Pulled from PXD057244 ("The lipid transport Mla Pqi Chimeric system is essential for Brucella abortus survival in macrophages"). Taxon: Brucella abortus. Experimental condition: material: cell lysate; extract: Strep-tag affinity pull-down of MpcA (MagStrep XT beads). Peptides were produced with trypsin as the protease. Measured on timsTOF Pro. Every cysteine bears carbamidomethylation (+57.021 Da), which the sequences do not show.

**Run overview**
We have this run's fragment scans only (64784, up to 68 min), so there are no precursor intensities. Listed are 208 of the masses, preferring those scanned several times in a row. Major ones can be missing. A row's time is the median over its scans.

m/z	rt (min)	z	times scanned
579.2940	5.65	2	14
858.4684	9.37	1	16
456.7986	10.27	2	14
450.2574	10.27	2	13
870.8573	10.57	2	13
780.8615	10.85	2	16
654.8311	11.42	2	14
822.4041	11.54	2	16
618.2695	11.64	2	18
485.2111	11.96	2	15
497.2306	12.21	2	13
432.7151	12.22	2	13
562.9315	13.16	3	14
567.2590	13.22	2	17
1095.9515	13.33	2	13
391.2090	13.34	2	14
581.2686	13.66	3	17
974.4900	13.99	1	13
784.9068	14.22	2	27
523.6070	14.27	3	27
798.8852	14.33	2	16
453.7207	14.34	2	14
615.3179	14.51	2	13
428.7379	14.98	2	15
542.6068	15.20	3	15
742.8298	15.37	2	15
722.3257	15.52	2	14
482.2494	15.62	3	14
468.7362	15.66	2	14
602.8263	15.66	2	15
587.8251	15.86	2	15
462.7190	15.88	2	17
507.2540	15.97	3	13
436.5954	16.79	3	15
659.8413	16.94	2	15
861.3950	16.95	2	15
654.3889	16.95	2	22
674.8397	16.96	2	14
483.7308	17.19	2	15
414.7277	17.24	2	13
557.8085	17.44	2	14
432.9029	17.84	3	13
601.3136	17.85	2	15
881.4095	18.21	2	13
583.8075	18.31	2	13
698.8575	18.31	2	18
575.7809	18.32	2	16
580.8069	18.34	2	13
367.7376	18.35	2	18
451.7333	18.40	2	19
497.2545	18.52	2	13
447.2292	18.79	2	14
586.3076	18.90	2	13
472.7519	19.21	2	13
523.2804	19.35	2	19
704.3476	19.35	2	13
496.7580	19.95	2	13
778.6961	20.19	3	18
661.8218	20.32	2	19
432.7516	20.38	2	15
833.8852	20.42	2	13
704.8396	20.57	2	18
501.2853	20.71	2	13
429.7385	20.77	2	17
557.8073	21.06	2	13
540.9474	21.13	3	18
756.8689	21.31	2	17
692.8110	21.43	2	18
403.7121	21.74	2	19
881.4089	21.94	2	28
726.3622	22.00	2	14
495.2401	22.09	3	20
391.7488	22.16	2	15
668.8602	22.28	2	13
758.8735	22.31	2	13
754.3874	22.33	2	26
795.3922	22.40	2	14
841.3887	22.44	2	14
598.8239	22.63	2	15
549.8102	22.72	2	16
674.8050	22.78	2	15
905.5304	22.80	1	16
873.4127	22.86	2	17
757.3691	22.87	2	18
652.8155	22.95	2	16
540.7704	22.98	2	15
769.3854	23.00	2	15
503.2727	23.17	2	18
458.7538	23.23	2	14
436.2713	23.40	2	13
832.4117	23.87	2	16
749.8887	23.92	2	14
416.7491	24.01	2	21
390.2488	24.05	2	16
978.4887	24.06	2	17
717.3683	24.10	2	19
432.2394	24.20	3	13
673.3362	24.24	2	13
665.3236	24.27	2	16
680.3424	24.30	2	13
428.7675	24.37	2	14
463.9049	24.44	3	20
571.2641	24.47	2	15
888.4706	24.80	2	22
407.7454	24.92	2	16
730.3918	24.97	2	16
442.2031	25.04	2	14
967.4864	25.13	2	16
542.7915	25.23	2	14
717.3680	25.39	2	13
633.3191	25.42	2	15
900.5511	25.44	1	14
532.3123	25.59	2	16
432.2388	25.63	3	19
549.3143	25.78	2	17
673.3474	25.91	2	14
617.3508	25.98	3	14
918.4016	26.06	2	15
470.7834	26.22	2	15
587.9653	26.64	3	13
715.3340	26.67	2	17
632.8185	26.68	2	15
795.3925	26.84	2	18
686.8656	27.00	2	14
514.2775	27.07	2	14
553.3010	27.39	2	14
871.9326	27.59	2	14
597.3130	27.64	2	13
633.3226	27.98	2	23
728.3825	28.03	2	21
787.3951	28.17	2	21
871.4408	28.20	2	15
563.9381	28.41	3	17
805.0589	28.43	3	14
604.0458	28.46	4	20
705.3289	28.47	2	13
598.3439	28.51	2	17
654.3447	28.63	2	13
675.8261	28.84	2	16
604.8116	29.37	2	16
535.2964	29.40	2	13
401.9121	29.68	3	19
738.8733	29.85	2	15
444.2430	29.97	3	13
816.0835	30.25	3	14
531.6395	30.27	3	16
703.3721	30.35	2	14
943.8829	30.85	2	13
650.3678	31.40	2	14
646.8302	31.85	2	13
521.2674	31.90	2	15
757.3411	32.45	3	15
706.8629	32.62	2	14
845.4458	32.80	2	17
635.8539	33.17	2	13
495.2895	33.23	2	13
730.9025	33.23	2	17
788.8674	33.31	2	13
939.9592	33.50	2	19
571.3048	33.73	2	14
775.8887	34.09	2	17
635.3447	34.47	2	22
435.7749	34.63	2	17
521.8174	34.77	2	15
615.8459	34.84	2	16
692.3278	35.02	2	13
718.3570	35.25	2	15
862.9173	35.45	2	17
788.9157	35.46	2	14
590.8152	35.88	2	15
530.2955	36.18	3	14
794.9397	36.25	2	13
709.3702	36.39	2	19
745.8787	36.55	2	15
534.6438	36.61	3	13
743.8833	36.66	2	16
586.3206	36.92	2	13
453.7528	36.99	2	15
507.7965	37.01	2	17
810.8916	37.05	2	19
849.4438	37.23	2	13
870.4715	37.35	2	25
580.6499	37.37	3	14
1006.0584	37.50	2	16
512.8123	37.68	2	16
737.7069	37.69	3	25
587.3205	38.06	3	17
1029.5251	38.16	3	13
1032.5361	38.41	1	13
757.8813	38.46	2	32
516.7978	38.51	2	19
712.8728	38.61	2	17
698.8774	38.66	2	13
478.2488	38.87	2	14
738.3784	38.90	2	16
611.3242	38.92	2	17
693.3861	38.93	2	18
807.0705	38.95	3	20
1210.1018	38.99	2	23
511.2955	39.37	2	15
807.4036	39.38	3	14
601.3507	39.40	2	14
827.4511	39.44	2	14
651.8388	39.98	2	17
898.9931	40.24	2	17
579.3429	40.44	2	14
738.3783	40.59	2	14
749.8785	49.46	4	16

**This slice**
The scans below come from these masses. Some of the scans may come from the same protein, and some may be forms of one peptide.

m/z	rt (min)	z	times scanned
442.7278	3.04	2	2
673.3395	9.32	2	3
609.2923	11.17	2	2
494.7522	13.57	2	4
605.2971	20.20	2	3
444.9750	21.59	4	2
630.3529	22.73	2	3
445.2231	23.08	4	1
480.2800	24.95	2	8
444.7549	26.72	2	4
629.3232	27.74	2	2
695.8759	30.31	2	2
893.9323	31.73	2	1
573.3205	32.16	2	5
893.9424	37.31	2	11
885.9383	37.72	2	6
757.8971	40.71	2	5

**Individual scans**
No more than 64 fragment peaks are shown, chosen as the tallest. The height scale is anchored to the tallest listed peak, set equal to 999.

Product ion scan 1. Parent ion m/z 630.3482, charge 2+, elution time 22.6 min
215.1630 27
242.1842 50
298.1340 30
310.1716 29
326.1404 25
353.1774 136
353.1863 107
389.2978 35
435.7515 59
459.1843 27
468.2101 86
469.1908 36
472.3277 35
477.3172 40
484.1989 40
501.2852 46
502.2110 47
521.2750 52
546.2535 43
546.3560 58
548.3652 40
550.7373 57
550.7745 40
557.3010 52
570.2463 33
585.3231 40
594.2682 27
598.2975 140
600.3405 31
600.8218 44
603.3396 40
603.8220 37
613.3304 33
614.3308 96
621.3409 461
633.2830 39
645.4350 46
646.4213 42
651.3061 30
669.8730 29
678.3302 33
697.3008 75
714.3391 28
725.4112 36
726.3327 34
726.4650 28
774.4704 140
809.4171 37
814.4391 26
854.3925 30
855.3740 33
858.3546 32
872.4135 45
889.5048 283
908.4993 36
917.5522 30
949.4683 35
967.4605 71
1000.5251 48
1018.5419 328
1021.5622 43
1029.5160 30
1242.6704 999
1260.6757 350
Assignment: QLEDEVASLKK (99%)
Source protein: M23ase beta-sheet core domain-containing protein (BruAb1_1817, Q57B52)
Fragment annotation:
precursor-H2O(2+) 621.3409
y9 1018.5419
y8 889.5048
y7 774.4704
b3-H2O 353.1863
b4-H2O 468.2101
b6-NH3 697.3008
b9-H2O 967.4605
y5 546.3560
b10(2+) 557.3010
y9-H2O 1000.5251
y6 645.4350
b8 872.4135
b4-NH3 469.1908
b8-NH3 855.3740
b8-H2O 854.3925
b6 714.3391

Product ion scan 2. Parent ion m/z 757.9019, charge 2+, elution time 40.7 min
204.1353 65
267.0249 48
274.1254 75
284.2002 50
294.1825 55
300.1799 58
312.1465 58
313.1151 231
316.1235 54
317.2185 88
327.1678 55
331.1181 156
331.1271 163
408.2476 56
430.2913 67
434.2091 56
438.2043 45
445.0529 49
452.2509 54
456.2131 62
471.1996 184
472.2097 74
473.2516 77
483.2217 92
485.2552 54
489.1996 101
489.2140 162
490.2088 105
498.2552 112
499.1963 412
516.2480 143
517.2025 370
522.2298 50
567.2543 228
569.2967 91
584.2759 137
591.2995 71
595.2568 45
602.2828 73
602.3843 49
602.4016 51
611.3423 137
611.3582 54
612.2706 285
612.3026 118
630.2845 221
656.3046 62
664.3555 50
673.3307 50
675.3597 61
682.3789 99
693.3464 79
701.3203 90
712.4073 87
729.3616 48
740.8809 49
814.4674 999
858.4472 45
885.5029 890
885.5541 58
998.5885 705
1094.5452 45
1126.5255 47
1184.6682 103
Assignment: ESNWIAPDATLIGK (99%)
Source protein: Ferripyochelin-binding protein, hypothetical (BruAb1_1263, Q57CN3)
Fragment annotation:
y8 814.4674
y9 885.5029
y10 998.5885
b4-H2O 499.1963
b4 517.2025
b5-H2O 612.2706
b3-H2O 313.1151
b5 630.2845
b3 331.1271
PDATLI internal 611.3423
PDATL internal 498.2552
y11 1184.6682
b6 701.3203
y3 317.2185
y2 204.1353
a6 673.3307
y6 602.3843

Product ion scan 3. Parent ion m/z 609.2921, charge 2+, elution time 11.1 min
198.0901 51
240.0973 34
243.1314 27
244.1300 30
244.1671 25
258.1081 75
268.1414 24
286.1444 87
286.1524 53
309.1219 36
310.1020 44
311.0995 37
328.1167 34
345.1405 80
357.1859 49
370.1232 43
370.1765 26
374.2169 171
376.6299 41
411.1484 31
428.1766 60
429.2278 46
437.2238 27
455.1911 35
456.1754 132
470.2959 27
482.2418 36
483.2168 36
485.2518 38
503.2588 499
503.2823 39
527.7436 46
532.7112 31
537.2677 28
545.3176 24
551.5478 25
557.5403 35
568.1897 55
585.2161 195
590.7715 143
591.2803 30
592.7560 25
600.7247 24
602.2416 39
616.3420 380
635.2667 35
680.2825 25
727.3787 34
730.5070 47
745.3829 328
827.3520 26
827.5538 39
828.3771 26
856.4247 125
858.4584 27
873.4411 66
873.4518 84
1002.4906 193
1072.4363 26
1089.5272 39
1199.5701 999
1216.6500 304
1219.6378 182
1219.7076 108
Assignment: QSEQEIEAQR (99%)
Source protein: M23ase beta-sheet core domain-containing protein (BruAb1_1817, Q57B52)
Fragment annotation:
y4 503.2588
y5 616.3420
y6 745.3829
b5-NH3 585.2161
y8 1002.4906
y3 374.2169
b4-NH3 456.1754
y7-NH3 856.4247
b3 345.1405
EQ internal 258.1081
y7 873.4411
y2-NH3 286.1524
b2-H2O 198.0901
y3-NH3 357.1859
b5 602.2416
y9 1089.5272
y4-H2O 485.2518
b4-H2O 455.1911
EQ-H2O internal 240.0973
b3-NH3 328.1167
y6-H2O 727.3787
y7(2+) 437.2238
b7-NH3 827.3520

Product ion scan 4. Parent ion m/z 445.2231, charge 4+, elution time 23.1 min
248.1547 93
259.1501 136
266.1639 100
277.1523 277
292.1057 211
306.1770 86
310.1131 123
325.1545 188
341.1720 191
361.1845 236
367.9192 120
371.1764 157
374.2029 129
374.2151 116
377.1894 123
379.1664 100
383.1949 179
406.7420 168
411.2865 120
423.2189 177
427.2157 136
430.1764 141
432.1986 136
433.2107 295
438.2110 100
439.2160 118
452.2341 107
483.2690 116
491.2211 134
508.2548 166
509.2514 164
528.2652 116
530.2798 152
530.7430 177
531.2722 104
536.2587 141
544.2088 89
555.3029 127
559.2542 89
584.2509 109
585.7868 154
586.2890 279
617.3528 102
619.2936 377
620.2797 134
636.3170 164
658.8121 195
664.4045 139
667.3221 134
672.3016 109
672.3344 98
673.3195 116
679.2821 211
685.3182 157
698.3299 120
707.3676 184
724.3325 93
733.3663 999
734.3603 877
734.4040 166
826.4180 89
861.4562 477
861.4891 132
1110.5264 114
Assignment: PIYAYN[Deamidated]GHKPQFADR (98%)
Source protein: Ferripyochelin-binding protein, hypothetical (BruAb1_1263, Q57CN3)
Fragment annotation:
y6 733.3663
y7 861.4562
y5-NH3 619.2936
y3 361.1845
y11-NH3(2+) 658.8121
y4 508.2548
y5 636.3170
y10(2+) 585.7868
y4-NH3 491.2211
y11(2+) 667.3221
b3 374.2029
N[Deamidated]GH internal 310.1131
y9(2+) 528.2652
N[Deamidated]GHK internal 438.2110
PQFAD internal 559.2542

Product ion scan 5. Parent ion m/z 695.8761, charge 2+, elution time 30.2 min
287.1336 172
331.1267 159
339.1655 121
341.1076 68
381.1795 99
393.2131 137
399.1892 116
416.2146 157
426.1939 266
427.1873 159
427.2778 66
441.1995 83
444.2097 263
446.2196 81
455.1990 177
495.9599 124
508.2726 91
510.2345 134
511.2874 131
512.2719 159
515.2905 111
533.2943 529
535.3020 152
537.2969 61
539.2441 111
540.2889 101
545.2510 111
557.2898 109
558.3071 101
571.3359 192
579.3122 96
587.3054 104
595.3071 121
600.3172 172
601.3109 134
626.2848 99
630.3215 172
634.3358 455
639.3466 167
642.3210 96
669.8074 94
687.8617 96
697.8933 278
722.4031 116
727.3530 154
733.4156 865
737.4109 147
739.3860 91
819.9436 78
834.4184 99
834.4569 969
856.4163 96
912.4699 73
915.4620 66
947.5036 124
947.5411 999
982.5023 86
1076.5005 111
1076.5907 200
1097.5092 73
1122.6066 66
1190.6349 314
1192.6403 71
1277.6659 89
Assignment: LSNELTVTGDTLK (99%)
Source protein: M23ase beta-sheet core domain-containing protein (BruAb1_1817, Q57B52)
Fragment annotation:
y9 947.5411
y8 834.4569
y7 733.4156
y5 533.2943
y6 634.3358
y11 1190.6349
b4-H2O 426.1939
b4 444.2097
y10 1076.5907
y12-H2O(2+) 630.3215
SNE internal 331.1267
b4-NH3 427.1873
a4 416.2146
y5-H2O 515.2905
b5 557.2898
y11-NH3(2+) 587.3054
b7-H2O 739.3860
y12 1277.6659
b9 915.4620

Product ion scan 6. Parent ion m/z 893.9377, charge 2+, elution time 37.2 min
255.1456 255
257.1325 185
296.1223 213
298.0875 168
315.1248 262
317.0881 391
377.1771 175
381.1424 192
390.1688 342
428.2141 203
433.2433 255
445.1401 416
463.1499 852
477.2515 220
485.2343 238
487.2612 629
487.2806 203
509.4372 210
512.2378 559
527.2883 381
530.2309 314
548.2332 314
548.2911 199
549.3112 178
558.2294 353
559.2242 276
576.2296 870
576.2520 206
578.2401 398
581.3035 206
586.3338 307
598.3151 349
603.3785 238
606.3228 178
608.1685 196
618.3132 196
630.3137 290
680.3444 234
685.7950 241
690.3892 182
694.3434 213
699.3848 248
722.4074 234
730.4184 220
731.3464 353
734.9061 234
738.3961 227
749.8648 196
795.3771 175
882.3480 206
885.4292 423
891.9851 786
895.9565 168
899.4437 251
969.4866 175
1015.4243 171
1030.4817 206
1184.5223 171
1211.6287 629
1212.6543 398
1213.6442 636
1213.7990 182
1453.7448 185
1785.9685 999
Assignment: EGM[Oxidation]EIPDNSLVVGSPAR (90%)
Source protein: Ferripyochelin-binding protein, hypothetical (BruAb1_1263, Q57CN3)
Fragment annotation:
b5 576.2296
b4 463.1499
y5 487.2612
y12 1211.6287
b5-CH4SO 512.2378
precursor-NH3(2+) 885.4292
b4-H2O 445.1401
b5-H2O 558.2294
M[Oxidation]EI internal 390.1688
a5 548.2332
y6 586.3338
y14 1453.7448
y12(2+) 606.3228
b11-NH3 1184.5223

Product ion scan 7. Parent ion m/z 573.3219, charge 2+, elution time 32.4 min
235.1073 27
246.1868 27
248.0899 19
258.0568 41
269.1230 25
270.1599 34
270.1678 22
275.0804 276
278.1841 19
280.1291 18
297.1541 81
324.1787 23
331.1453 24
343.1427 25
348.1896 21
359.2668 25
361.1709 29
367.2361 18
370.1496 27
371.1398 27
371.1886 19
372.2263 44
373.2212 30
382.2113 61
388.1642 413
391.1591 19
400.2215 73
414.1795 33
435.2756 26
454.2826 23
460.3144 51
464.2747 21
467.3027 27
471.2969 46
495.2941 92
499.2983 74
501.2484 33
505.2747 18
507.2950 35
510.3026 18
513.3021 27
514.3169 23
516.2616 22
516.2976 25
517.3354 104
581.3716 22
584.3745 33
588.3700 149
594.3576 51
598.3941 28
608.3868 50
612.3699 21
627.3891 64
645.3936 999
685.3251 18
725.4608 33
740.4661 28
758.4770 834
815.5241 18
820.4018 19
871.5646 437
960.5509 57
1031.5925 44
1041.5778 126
Assignment: NCLIGAGTLVK (99%)
Source protein: Ferripyochelin-binding protein, hypothetical (BruAb1_1263, Q57CN3)
Fragment annotation:
y7 645.3936
y8 758.4770
y9 871.5646
b3 388.1642
b2 275.0804
y6 588.3700
y5 517.3354
y7-H2O 627.3891
y4 460.3144
y10 1031.5925
b2-NH3 258.0568
y10-H2O(2+) 507.2950
b4 501.2484
y8-H2O 740.4661
b3-H2O 370.1496
b3-NH3 371.1398
y3 359.2668
y10(2+) 516.2976

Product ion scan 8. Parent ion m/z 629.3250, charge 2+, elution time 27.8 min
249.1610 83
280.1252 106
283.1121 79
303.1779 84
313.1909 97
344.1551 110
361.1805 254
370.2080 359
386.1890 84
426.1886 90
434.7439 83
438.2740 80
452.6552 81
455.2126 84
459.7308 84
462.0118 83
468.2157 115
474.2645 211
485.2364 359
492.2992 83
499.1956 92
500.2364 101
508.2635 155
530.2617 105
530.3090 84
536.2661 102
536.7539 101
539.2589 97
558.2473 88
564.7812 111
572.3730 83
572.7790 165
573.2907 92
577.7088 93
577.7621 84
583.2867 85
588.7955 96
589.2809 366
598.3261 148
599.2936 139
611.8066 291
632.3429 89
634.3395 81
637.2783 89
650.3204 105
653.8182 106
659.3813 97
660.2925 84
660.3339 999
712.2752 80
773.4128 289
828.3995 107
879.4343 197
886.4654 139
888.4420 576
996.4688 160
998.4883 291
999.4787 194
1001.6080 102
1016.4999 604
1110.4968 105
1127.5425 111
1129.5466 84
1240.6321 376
Assignment: LQQDIADIADR (99%)
Source protein: M23ase beta-sheet core domain-containing protein (BruAb1_1817, Q57B52)
Fragment annotation:
y6 660.3339
y9 1016.4999
y8 888.4420
b3 370.2080
b4 485.2364
y9-H2O 998.4883
y7 773.4128
y3 361.1805
y4 474.2645
y9-NH3 999.4787
y10(2+) 572.7790
b5 598.3261
b4-NH3 468.2157
y10-NH3 1127.5425
y3-NH3 344.1551
y9-NH3(2+) 500.2364

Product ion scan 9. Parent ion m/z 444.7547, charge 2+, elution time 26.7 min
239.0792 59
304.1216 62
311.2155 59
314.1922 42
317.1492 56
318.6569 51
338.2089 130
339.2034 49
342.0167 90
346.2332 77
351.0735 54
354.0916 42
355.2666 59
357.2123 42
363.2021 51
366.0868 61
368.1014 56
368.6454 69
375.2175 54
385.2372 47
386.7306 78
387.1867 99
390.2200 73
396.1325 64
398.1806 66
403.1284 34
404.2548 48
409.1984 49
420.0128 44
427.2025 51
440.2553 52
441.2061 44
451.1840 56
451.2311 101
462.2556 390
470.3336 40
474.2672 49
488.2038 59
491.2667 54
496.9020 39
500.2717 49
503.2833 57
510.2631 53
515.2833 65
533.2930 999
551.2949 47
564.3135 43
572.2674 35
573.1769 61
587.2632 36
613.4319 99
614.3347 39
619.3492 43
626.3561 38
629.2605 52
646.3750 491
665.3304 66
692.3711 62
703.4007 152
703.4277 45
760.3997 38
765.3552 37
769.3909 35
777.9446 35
Assignment: ELIASLDK (98%)
Source protein: M23ase beta-sheet core domain-containing protein (BruAb1_1817, Q57B52)
Fragment annotation:
y5 533.2930
y6 646.3750
y4 462.2556
b3-H2O 338.2089
ASLD internal 387.1867
y5-H2O 515.2833
y3 375.2175
y3-H2O 357.2123

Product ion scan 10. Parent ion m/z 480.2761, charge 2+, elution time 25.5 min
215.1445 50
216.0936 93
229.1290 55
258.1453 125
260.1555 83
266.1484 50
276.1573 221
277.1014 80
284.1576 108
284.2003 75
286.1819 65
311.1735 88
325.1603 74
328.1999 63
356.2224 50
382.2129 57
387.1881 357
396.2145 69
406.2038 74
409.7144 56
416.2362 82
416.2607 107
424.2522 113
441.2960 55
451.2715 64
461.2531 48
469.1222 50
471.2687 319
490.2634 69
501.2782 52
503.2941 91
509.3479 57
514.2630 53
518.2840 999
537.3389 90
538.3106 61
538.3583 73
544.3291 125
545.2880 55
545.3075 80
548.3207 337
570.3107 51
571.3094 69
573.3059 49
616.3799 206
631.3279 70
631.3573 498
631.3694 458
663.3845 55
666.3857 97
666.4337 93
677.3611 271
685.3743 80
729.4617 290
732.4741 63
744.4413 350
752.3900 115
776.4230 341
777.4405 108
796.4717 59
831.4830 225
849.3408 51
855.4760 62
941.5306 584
Assignment: QSLLLEEK (99%)
Source protein: M23ase beta-sheet core domain-containing protein (BruAb1_1817, Q57B52)
Fragment annotation:
y4 518.2840
y5 631.3694
y3-H2O 387.1881
y6 744.4413
precursor-H2O(2+) 471.2687
y7 831.4830
y2 276.1573
y2-H2O 258.1453
b4-H2O 424.2522
b6-H2O 666.3857
b2 216.0936
b5-H2O 537.3389
b3-H2O 311.1735

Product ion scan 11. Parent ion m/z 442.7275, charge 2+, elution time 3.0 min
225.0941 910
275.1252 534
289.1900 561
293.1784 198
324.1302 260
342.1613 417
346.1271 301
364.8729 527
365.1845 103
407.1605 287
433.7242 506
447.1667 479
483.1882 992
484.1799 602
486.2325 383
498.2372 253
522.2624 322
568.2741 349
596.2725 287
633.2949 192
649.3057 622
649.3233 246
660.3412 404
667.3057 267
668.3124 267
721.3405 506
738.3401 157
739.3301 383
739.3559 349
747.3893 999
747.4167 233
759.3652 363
Assignment: HSEELAAK (99%)
Source protein: M23ase beta-sheet core domain-containing protein (BruAb1_1817, Q57B52)
Fragment annotation:
y7 747.3893
b4 483.1882
b2 225.0941
b6-H2O 649.3057
y3 289.1900
precursor-H2O(2+) 433.7242
a5 568.2741
SEE internal 346.1271
b5 596.2725
b6 667.3057
b7 738.3401

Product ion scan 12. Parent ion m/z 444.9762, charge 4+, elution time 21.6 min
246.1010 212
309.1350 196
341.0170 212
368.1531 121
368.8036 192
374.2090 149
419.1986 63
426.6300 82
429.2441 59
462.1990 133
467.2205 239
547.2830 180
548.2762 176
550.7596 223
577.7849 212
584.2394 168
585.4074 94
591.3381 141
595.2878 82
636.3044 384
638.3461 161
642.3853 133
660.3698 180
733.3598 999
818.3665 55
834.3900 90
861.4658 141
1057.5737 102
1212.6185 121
Relative to scan 4, this peptide measures about 0.99 Da lighter. Shared peaks include that scan's b3, y5, y6 and y7.
Assignment: PIYAYNGHKPQFADR (90%)
Source protein: Ferripyochelin-binding protein, hypothetical (BruAb1_1263, Q57CN3)
Fragment annotation:
y6 733.3598
y5 636.3044
b3 374.2090
y7 861.4658
QFAD internal 462.1990

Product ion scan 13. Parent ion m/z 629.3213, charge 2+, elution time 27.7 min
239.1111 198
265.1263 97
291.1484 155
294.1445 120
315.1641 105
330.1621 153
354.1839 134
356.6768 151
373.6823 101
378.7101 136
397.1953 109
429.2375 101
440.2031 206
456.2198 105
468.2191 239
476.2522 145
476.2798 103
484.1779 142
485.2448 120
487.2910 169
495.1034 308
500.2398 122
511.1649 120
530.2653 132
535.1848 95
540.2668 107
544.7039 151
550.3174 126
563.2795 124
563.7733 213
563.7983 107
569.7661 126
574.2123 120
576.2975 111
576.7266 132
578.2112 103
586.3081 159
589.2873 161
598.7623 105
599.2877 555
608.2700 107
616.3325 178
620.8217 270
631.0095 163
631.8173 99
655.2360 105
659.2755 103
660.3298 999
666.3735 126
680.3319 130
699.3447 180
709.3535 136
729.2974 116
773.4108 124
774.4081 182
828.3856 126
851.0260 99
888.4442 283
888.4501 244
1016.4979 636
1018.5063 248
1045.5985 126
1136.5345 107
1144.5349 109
Same precursor as scan 8 and at about the same time. The peaks in common include scan 8's b4, y6, y7, y8 and y9.
Assignment: LQQDIADIADR (90%)
Source protein: M23ase beta-sheet core domain-containing protein (BruAb1_1817, Q57B52)
Fragment annotation:
y6 660.3298
y9 1016.4979
y8 888.4442
precursor-NH3(2+) 620.8217
y10-H2O(2+) 563.7733
y5 589.2873
y7 773.4108
y9-NH3(2+) 500.2398
b4 485.2448

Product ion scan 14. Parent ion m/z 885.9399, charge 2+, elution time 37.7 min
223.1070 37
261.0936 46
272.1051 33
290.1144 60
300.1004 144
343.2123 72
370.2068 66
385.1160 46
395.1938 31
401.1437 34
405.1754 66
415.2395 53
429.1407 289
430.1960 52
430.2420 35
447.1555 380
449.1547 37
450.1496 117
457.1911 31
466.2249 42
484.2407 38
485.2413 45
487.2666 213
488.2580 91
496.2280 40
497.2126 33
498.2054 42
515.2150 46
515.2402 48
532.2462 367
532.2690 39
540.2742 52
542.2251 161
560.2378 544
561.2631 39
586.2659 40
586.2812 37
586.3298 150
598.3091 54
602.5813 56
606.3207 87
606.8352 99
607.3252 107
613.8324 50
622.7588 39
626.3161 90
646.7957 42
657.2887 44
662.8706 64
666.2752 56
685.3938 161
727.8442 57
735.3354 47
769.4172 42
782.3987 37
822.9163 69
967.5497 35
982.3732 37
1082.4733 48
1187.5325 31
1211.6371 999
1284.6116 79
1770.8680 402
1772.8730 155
Compared with scan 6, this peptide measures about 16.00 Da lighter. The peaks in common include that scan's y5, y6, y12 and y12(2+). Moved by the same mass: that scan's b4 to 447.1555, b5 to 560.2378.
Assignment: EGMEIPDNSLVVGSPAR (99%)
Source protein: Ferripyochelin-binding protein, hypothetical (BruAb1_1263, Q57CN3)
Fragment annotation:
y12 1211.6371
b5 560.2378
precursor 1770.8680
b4 447.1555
a5 532.2462
b4-H2O 429.1407
y5 487.2666
b5-H2O 542.2251
y7 685.3938
y6 586.3298
b3-H2O 300.1004
PDNSLV internal 626.3161
y12(2+) 606.3207
b12 1284.6116
y3 343.2123
y13(2+) 662.8706
a3 290.1144
DNSL internal 430.1960
b6 657.2887
y4 430.2420

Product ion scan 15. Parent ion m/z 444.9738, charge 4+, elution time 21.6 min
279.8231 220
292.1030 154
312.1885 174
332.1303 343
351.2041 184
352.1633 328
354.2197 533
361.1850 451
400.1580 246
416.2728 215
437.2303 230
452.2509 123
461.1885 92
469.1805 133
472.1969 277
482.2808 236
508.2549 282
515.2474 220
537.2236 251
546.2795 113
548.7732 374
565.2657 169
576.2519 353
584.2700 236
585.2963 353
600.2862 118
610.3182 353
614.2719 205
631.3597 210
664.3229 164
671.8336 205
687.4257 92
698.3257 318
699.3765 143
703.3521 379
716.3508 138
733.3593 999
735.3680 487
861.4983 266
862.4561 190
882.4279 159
Compared with scan 4, this peptide measures about 1.00 Da lighter. The peaks in common include scan 4's y3, y4 and y6. Shifted by that mass, divided by the ion's charge: scan 4's y10(2+) to 585.2963.
Assignment: PIYAYNGHKPQFADR (90%)
Source protein: Ferripyochelin-binding protein, hypothetical (BruAb1_1263, Q57CN3)
Fragment annotation:
y6 733.3593
b13-H2O(2+) 735.3680
y3 361.1850
y10(2+) 585.2963
y4 508.2549
YNGH internal 472.1969

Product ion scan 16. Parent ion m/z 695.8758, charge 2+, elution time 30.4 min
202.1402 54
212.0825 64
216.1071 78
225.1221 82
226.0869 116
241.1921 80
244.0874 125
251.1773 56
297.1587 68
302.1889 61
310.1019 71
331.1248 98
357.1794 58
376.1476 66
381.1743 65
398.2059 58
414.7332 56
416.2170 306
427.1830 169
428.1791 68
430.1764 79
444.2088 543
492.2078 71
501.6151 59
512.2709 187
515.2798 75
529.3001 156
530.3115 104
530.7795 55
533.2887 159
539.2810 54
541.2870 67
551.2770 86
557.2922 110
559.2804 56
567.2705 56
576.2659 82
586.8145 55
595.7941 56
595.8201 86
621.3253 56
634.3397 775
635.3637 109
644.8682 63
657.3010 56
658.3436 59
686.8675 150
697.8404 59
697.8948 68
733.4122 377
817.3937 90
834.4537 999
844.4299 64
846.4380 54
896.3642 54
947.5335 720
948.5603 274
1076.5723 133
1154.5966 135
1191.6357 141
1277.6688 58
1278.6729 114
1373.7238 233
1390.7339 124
Same precursor as scan 5 and at about the same time. The peaks in common include that scan's b5, y5, y6, y7, y8, y9, y10 and y12.
Assignment: LSNELTVTGDTLK (99%)
Source protein: M23ase beta-sheet core domain-containing protein (BruAb1_1817, Q57B52)
Fragment annotation:
y8 834.4537
y6 634.3397
y9 947.5335
b4 444.2088
y7 733.4122
b4-NH3 427.1830
y5 533.2887
a5 529.3001
precursor-H2O(2+) 686.8675
y10 1076.5723
precursor 1390.7339
b5 557.2922
SNE internal 331.1248
y11(2+) 595.8201
y5-H2O 515.2798
b3-H2O 297.1587
b6 658.3436
NEL internal 357.1794
y12 1277.6688
y11-H2O(2+) 586.8145
b5-H2O 539.2810

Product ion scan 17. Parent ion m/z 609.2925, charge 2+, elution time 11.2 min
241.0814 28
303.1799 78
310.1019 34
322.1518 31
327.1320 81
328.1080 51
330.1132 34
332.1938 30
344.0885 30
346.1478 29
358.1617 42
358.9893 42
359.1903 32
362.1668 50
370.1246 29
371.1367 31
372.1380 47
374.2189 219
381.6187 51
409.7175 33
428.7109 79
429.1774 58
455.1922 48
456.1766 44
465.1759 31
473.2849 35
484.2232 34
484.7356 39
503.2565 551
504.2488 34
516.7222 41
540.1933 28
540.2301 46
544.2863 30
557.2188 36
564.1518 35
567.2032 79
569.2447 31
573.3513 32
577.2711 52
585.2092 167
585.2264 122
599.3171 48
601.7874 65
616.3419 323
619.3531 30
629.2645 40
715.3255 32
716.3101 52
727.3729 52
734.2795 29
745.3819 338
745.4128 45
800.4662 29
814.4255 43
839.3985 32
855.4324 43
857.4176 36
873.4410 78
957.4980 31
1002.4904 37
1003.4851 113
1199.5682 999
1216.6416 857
The same precursor as scan 3 and at about the same time. Shared peaks include that scan's y3, y4, y5, y6, y7 and y8.
Assignment: QSEQEIEAQR (99%)
Source protein: M23ase beta-sheet core domain-containing protein (BruAb1_1817, Q57B52)
Fragment annotation:
y4 503.2565
y6 745.3819
y5 616.3419
y3 374.2189
b5-NH3 585.2092
b3-H2O 327.1320
y7-NH3(2+) 428.7109
y2 303.1799
y7 873.4410
y6-H2O 727.3729
b3-NH3 328.1080
b4-H2O 455.1922
y5-NH3 599.3171
b4-NH3 456.1766
y7-H2O 855.4324
y8 1002.4904
b6 715.3255

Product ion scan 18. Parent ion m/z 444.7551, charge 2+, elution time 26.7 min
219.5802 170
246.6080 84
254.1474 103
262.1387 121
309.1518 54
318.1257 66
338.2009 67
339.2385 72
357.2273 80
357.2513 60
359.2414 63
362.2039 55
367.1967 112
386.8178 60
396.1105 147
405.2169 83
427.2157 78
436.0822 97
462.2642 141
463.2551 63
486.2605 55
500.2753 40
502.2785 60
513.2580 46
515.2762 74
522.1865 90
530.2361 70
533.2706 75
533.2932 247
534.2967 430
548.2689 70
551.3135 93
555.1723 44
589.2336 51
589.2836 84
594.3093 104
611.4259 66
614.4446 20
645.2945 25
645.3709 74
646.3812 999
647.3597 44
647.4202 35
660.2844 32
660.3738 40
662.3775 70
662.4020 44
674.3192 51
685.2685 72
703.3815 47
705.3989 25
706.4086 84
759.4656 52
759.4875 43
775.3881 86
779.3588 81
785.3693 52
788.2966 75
Same precursor as scan 9 and at about the same time. Recurring here: that scan's y4, y5 and y6.
Assignment: ELIASLDK (99%)
Source protein: M23ase beta-sheet core domain-containing protein (BruAb1_1817, Q57B52)
Fragment annotation:
y6 646.3812
y5 533.2932
y4 462.2642
y2 262.1387
y5-H2O 515.2762
b3-H2O 338.2009
y7 759.4656

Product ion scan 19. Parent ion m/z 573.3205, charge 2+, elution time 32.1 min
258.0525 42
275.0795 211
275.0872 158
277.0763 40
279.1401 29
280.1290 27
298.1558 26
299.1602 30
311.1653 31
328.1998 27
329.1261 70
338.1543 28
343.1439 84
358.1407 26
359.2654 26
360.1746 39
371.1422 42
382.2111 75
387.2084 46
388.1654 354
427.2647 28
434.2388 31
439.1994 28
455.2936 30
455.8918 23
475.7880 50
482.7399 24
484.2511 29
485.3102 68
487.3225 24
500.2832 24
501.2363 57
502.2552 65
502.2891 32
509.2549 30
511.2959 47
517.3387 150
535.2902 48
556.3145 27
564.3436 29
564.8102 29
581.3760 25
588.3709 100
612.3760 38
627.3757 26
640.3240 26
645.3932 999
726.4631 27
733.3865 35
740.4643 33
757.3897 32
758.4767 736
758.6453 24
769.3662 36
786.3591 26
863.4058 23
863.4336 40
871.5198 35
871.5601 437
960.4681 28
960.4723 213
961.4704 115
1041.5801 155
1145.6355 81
Same precursor as scan 7 and at about the same time. Shared peaks include scan 7's b2, b3, y3, y5, y6, y7, y8 and y9.
Assignment: NCLIGAGTLVK (99%)
Source protein: Ferripyochelin-binding protein, hypothetical (BruAb1_1263, Q57CN3)
Fragment annotation:
y7 645.3932
y8 758.4767
y9 871.5601
b3 388.1654
b2 275.0795
y5 517.3387
y6 588.3709
precursor 1145.6355
CLI internal 387.2084
b2-NH3 258.0525
b3-NH3 371.1422
b8-H2O 769.3662
y8-H2O 740.4643
precursor-NH3(2+) 564.8102
y3 359.2654

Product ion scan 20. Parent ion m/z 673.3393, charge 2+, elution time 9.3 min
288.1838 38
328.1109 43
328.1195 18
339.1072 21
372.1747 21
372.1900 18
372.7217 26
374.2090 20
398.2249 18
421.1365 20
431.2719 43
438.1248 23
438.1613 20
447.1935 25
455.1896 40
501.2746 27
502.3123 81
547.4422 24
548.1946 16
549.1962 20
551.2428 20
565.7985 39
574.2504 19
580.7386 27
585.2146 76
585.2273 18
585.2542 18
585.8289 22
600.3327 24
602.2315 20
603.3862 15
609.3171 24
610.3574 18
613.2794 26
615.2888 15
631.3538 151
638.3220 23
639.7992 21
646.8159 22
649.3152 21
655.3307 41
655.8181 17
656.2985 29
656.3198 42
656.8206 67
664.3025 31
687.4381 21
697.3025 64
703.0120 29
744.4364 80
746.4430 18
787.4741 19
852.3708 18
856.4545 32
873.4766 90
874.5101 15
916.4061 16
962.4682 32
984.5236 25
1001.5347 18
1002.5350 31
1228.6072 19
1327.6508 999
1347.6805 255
Compared with scan 17, this peptide measures about 128.09 Da heavier. Shifted by that mass: that scan's y2 to 431.2719 (y3 here), y3 to 502.3123 (y4 here), y4 to 631.3538 (y5 here), y5 to 744.4364 (y6 here), y6 to 873.4766 (y7 here).
Assignment: QSEQEIEAQRK (99%)
Source protein: M23ase beta-sheet core domain-containing protein (BruAb1_1817, Q57B52)
Fragment annotation:
y5 631.3538
y7 873.4766
y4 502.3123
y6 744.4364
b5-NH3 585.2146
b6-H2O 697.3025
b3-NH3 328.1109
y3 431.2719
b4-H2O 455.1896
y9(2+) 565.7985
y7-NH3 856.4545
y8(2+) 501.2746
y6(2+) 372.7217
y8-NH3 984.5236
y10(2+) 609.3171
EIE internal 372.1747
b5 602.2315
a5 574.2504
y8 1001.5347

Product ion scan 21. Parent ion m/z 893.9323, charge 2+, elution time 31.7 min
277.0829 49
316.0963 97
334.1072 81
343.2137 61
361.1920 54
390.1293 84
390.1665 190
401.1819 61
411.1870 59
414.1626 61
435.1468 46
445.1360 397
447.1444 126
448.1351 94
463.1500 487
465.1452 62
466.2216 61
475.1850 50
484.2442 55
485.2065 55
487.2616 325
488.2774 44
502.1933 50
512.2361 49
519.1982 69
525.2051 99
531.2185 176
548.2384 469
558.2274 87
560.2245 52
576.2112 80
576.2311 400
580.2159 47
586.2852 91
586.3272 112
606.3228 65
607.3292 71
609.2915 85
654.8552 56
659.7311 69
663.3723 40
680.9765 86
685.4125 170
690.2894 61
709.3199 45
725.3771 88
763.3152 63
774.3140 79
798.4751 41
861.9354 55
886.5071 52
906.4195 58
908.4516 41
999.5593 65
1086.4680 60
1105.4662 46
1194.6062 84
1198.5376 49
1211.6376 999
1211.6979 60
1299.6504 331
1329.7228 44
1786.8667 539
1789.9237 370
The same precursor as scan 6, but 5 min earlier. Recurring here: that scan's b4, b5, y5, y6, y12 and y12(2+).
Assignment: EGM[Oxidation]EIPDNSLVVGSPAR (99%)
Source protein: Ferripyochelin-binding protein, hypothetical (BruAb1_1263, Q57CN3)
Fragment annotation:
y12 1211.6376
precursor 1786.8667
b4 463.1500
a5 548.2384
b5 576.2311
b4-H2O 445.1360
y5 487.2616
M[Oxidation]EI internal 390.1665
y6 586.3272
b3-H2O 316.0963
b5-H2O 558.2274
b6-CH4SO 609.2915
y12-NH3 1194.6062
b3 334.1072
y12(2+) 606.3228
y10 999.5593
y3 343.2137
PDNS internal 414.1626
precursor-CH4SO(2+) 861.9354
M[Oxidation]E internal 277.0829
b5-CH4SO 512.2361
y8 798.4751

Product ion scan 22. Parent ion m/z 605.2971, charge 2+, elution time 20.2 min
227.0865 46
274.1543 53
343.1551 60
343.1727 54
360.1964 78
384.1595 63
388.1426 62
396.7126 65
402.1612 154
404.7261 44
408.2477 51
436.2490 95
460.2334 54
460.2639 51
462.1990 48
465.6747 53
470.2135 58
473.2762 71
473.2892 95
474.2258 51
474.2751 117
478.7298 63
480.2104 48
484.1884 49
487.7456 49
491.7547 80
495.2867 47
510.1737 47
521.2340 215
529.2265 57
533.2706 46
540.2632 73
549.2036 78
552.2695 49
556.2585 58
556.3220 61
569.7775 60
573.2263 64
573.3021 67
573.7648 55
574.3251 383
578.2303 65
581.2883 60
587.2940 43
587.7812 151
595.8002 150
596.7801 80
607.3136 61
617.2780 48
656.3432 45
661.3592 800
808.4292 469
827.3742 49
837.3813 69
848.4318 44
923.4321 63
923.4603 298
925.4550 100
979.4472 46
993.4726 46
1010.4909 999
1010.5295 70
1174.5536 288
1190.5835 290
Assignment: AQSDFSTLQGR (99%)
Source protein: M23ase beta-sheet core domain-containing protein (BruAb1_1817, Q57B52)
Fragment annotation:
y9 1010.4909
y6 661.3592
y7 808.4292
y5 574.3251
y8 923.4603
b4 402.1612
y4 473.2892
precursor-NH3(2+) 596.7801
y3 360.1964
y5-H2O 556.3220
y10(2+) 569.7775
y3-NH3 343.1727
y9-NH3 993.4726
y7(2+) 404.7261

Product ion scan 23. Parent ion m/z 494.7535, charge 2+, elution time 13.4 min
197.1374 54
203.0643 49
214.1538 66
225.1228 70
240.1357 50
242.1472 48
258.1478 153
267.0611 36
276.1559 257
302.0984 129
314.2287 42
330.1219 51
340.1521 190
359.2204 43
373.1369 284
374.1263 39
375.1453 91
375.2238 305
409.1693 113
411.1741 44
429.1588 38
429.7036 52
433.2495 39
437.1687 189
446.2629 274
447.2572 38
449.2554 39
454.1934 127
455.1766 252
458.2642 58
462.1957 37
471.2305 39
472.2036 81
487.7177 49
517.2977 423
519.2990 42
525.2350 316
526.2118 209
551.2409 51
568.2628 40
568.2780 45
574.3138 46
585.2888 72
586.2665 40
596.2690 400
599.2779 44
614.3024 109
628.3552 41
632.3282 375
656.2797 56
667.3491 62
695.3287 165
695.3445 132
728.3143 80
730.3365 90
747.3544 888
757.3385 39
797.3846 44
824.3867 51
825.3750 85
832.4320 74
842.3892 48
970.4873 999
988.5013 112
Assignment: QLDDAAVEK (99%)
Source protein: Ferripyochelin-binding protein, hypothetical (BruAb1_1263, Q57CN3)
Fragment annotation:
y7 747.3544
y5 517.2977
b6-H2O 596.2690
y6 632.3282
b5-H2O 525.2350
y3 375.2238
DDAA internal 373.1369
y4 446.2629
y2 276.1559
b4-NH3 455.1766
b5-NH3 526.2118
b3-NH3 340.1521
b7-H2O 695.3287
y2-H2O 258.1478
DDA internal 302.0984
b4-H2O 454.1934
precursor 988.5013
b4 472.2036
b2-NH3 225.1228
a2 214.1538
b8-H2O 824.3867
b2 242.1472
b8 842.3892

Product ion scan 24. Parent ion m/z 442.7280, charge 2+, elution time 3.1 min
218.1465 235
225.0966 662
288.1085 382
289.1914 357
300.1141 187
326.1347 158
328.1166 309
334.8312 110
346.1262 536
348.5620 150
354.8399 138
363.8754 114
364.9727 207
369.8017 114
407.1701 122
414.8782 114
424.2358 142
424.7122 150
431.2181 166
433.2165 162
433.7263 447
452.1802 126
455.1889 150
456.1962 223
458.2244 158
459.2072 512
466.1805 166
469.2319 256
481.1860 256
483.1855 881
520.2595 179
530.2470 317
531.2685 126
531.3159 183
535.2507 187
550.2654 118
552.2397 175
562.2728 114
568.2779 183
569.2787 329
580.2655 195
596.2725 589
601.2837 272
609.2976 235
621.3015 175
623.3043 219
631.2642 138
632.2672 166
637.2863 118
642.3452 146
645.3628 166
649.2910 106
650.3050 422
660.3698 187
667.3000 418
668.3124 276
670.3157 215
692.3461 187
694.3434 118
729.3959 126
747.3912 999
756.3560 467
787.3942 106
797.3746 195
The same precursor as scan 11 and at about the same time. Shared peaks include that scan's b2, b4, b5, b6, y3 and y7.
Assignment: HSEELAAK (99%)
Source protein: M23ase beta-sheet core domain-containing protein (BruAb1_1817, Q57B52)
Fragment annotation:
y7 747.3912
b4 483.1855
b2 225.0966
b5 596.2725
SEE internal 346.1262
SEEL internal 459.2072
precursor-H2O(2+) 433.7263
b6 667.3000
y3 289.1914
SEE-H2O internal 328.1166
y2 218.1465
y5 531.3159
a5 568.2779
a4 455.1889
y6-H2O 642.3452
b6-H2O 649.2910

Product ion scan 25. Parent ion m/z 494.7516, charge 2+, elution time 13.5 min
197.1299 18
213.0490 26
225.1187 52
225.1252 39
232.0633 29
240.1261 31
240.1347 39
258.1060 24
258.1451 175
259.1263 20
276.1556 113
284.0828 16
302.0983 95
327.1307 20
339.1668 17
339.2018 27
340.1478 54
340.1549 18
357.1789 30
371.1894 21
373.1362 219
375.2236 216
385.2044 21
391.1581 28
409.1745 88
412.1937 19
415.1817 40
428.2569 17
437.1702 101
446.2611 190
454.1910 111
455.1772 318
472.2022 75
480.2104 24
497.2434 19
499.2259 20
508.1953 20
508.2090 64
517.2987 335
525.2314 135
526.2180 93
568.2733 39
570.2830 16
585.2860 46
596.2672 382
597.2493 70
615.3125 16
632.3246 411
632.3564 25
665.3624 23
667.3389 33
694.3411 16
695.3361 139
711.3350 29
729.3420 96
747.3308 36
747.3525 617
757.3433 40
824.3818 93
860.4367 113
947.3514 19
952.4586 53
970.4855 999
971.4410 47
The same precursor as scan 23 and at about the same time. Shared peaks include that scan's b4, y2, y3, y4, y5, y6 and y7.
Assignment: QLDDAAVEK (99%)
Source protein: Ferripyochelin-binding protein, hypothetical (BruAb1_1263, Q57CN3)
Fragment annotation:
y7 747.3525
y6 632.3246
b6-H2O 596.2672
y5 517.2987
b4-NH3 455.1772
DDAA internal 373.1362
y3 375.2236
y4 446.2611
y2-H2O 258.1451
b7-H2O 695.3361
b5-H2O 525.2314
y2 276.1556
y8 860.4367
b4-H2O 454.1910
y7-H2O 729.3420
DDA internal 302.0983
b5-NH3 526.2180
b8-H2O 824.3818
b4 472.2022
b6-NH3 597.2493
b3-NH3 340.1478
LDDA internal 415.1817
b2-NH3 225.1252
b3 357.1789
y2-NH3 259.1263
b3-H2O 339.1668

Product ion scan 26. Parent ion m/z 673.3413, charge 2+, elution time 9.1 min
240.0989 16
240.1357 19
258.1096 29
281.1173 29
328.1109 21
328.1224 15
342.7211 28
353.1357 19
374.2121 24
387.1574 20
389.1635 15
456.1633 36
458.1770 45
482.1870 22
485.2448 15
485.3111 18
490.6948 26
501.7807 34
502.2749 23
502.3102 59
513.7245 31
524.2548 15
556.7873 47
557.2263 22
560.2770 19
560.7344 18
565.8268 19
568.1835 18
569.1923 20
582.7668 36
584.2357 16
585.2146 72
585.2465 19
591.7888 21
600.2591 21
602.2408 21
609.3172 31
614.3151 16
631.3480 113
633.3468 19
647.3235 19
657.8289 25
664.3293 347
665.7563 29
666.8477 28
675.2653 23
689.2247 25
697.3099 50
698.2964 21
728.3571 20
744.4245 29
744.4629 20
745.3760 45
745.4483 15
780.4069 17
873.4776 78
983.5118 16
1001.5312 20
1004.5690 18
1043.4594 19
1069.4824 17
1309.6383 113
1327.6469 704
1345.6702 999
The same precursor as scan 20 and at about the same time. Shared peaks include scan 20's b5, y4, y5, y6, y7, y8 and y10(2+).
Assignment: QSEQEIEAQRK (99%)
Source protein: M23ase beta-sheet core domain-containing protein (BruAb1_1817, Q57B52)
Fragment annotation:
precursor 1345.6702
precursor-H2O(2+) 664.3293
y5 631.3480
y7 873.4776
b5-NH3 585.2146
y4 502.3102
b6-H2O 697.3099
y9-H2O(2+) 556.7873
y10(2+) 609.3172
y6 744.4245
b6-NH3 698.2964
b3-NH3 328.1109
b5 602.2408
y8 1001.5312
b9 1043.4594
b5-H2O 584.2357
y8-H2O 983.5118
y5-NH3 614.3151
EAQR internal 485.2448

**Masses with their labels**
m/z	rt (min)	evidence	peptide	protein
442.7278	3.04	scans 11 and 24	HSEELAAK	M23ase beta-sheet core domain-containing protein (Q57B52)
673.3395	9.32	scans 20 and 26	QSEQEIEAQRK	M23ase beta-sheet core domain-containing protein (Q57B52)
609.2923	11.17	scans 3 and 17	QSEQEIEAQR	M23ase beta-sheet core domain-containing protein (Q57B52)
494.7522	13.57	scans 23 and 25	QLDDAAVEK	Ferripyochelin-binding protein, hypothetical (Q57CN3)
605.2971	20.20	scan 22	AQSDFSTLQGR	M23ase beta-sheet core domain-containing protein (Q57B52)
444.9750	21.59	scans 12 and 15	PIYAYNGHKPQFADR	Ferripyochelin-binding protein, hypothetical (Q57CN3)
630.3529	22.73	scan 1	QLEDEVASLKK	M23ase beta-sheet core domain-containing protein (Q57B52)
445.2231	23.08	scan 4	PIYAYN[Deamidated]GHKPQFADR	Ferripyochelin-binding protein, hypothetical (Q57CN3)
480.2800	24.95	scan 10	QSLLLEEK	M23ase beta-sheet core domain-containing protein (Q57B52)
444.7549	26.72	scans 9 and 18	ELIASLDK	M23ase beta-sheet core domain-containing protein (Q57B52)
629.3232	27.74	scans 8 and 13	LQQDIADIADR	M23ase beta-sheet core domain-containing protein (Q57B52)
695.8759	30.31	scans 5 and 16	LSNELTVTGDTLK	M23ase beta-sheet core domain-containing protein (Q57B52)
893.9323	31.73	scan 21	EGM[Oxidation]EIPDNSLVVGSPAR	Ferripyochelin-binding protein, hypothetical (Q57CN3)
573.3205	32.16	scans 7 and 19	NCLIGAGTLVK	Ferripyochelin-binding protein, hypothetical (Q57CN3)
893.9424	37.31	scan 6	EGM[Oxidation]EIPDNSLVVGSPAR	Ferripyochelin-binding protein, hypothetical (Q57CN3)
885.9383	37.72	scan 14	EGMEIPDNSLVVGSPAR	Ferripyochelin-binding protein, hypothetical (Q57CN3)
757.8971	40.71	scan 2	ESNWIAPDATLIGK	Ferripyochelin-binding protein, hypothetical (Q57CN3)

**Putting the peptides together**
- Scans 1, 3, 5, 8, 9, 10, 11, 13, 16, 17, 18, 20, 22, 24 and 26: 9 peptides of M23ase beta-sheet core domain-containing protein (BruAb1_1817, Q57B52). These scans cover residues 57-80, 99-109, 215-222, 228-246, 252-259 and 298-308 of its 449 residues.
- Scans 2, 4, 6, 7, 12, 14, 15, 19, 21, 23 and 25: 5 peptides of Ferripyochelin-binding protein, hypothetical (BruAb1_1263, Q57CN3). These scans cover residues 2-30, 114-141 and 145-153 of its 175 residues.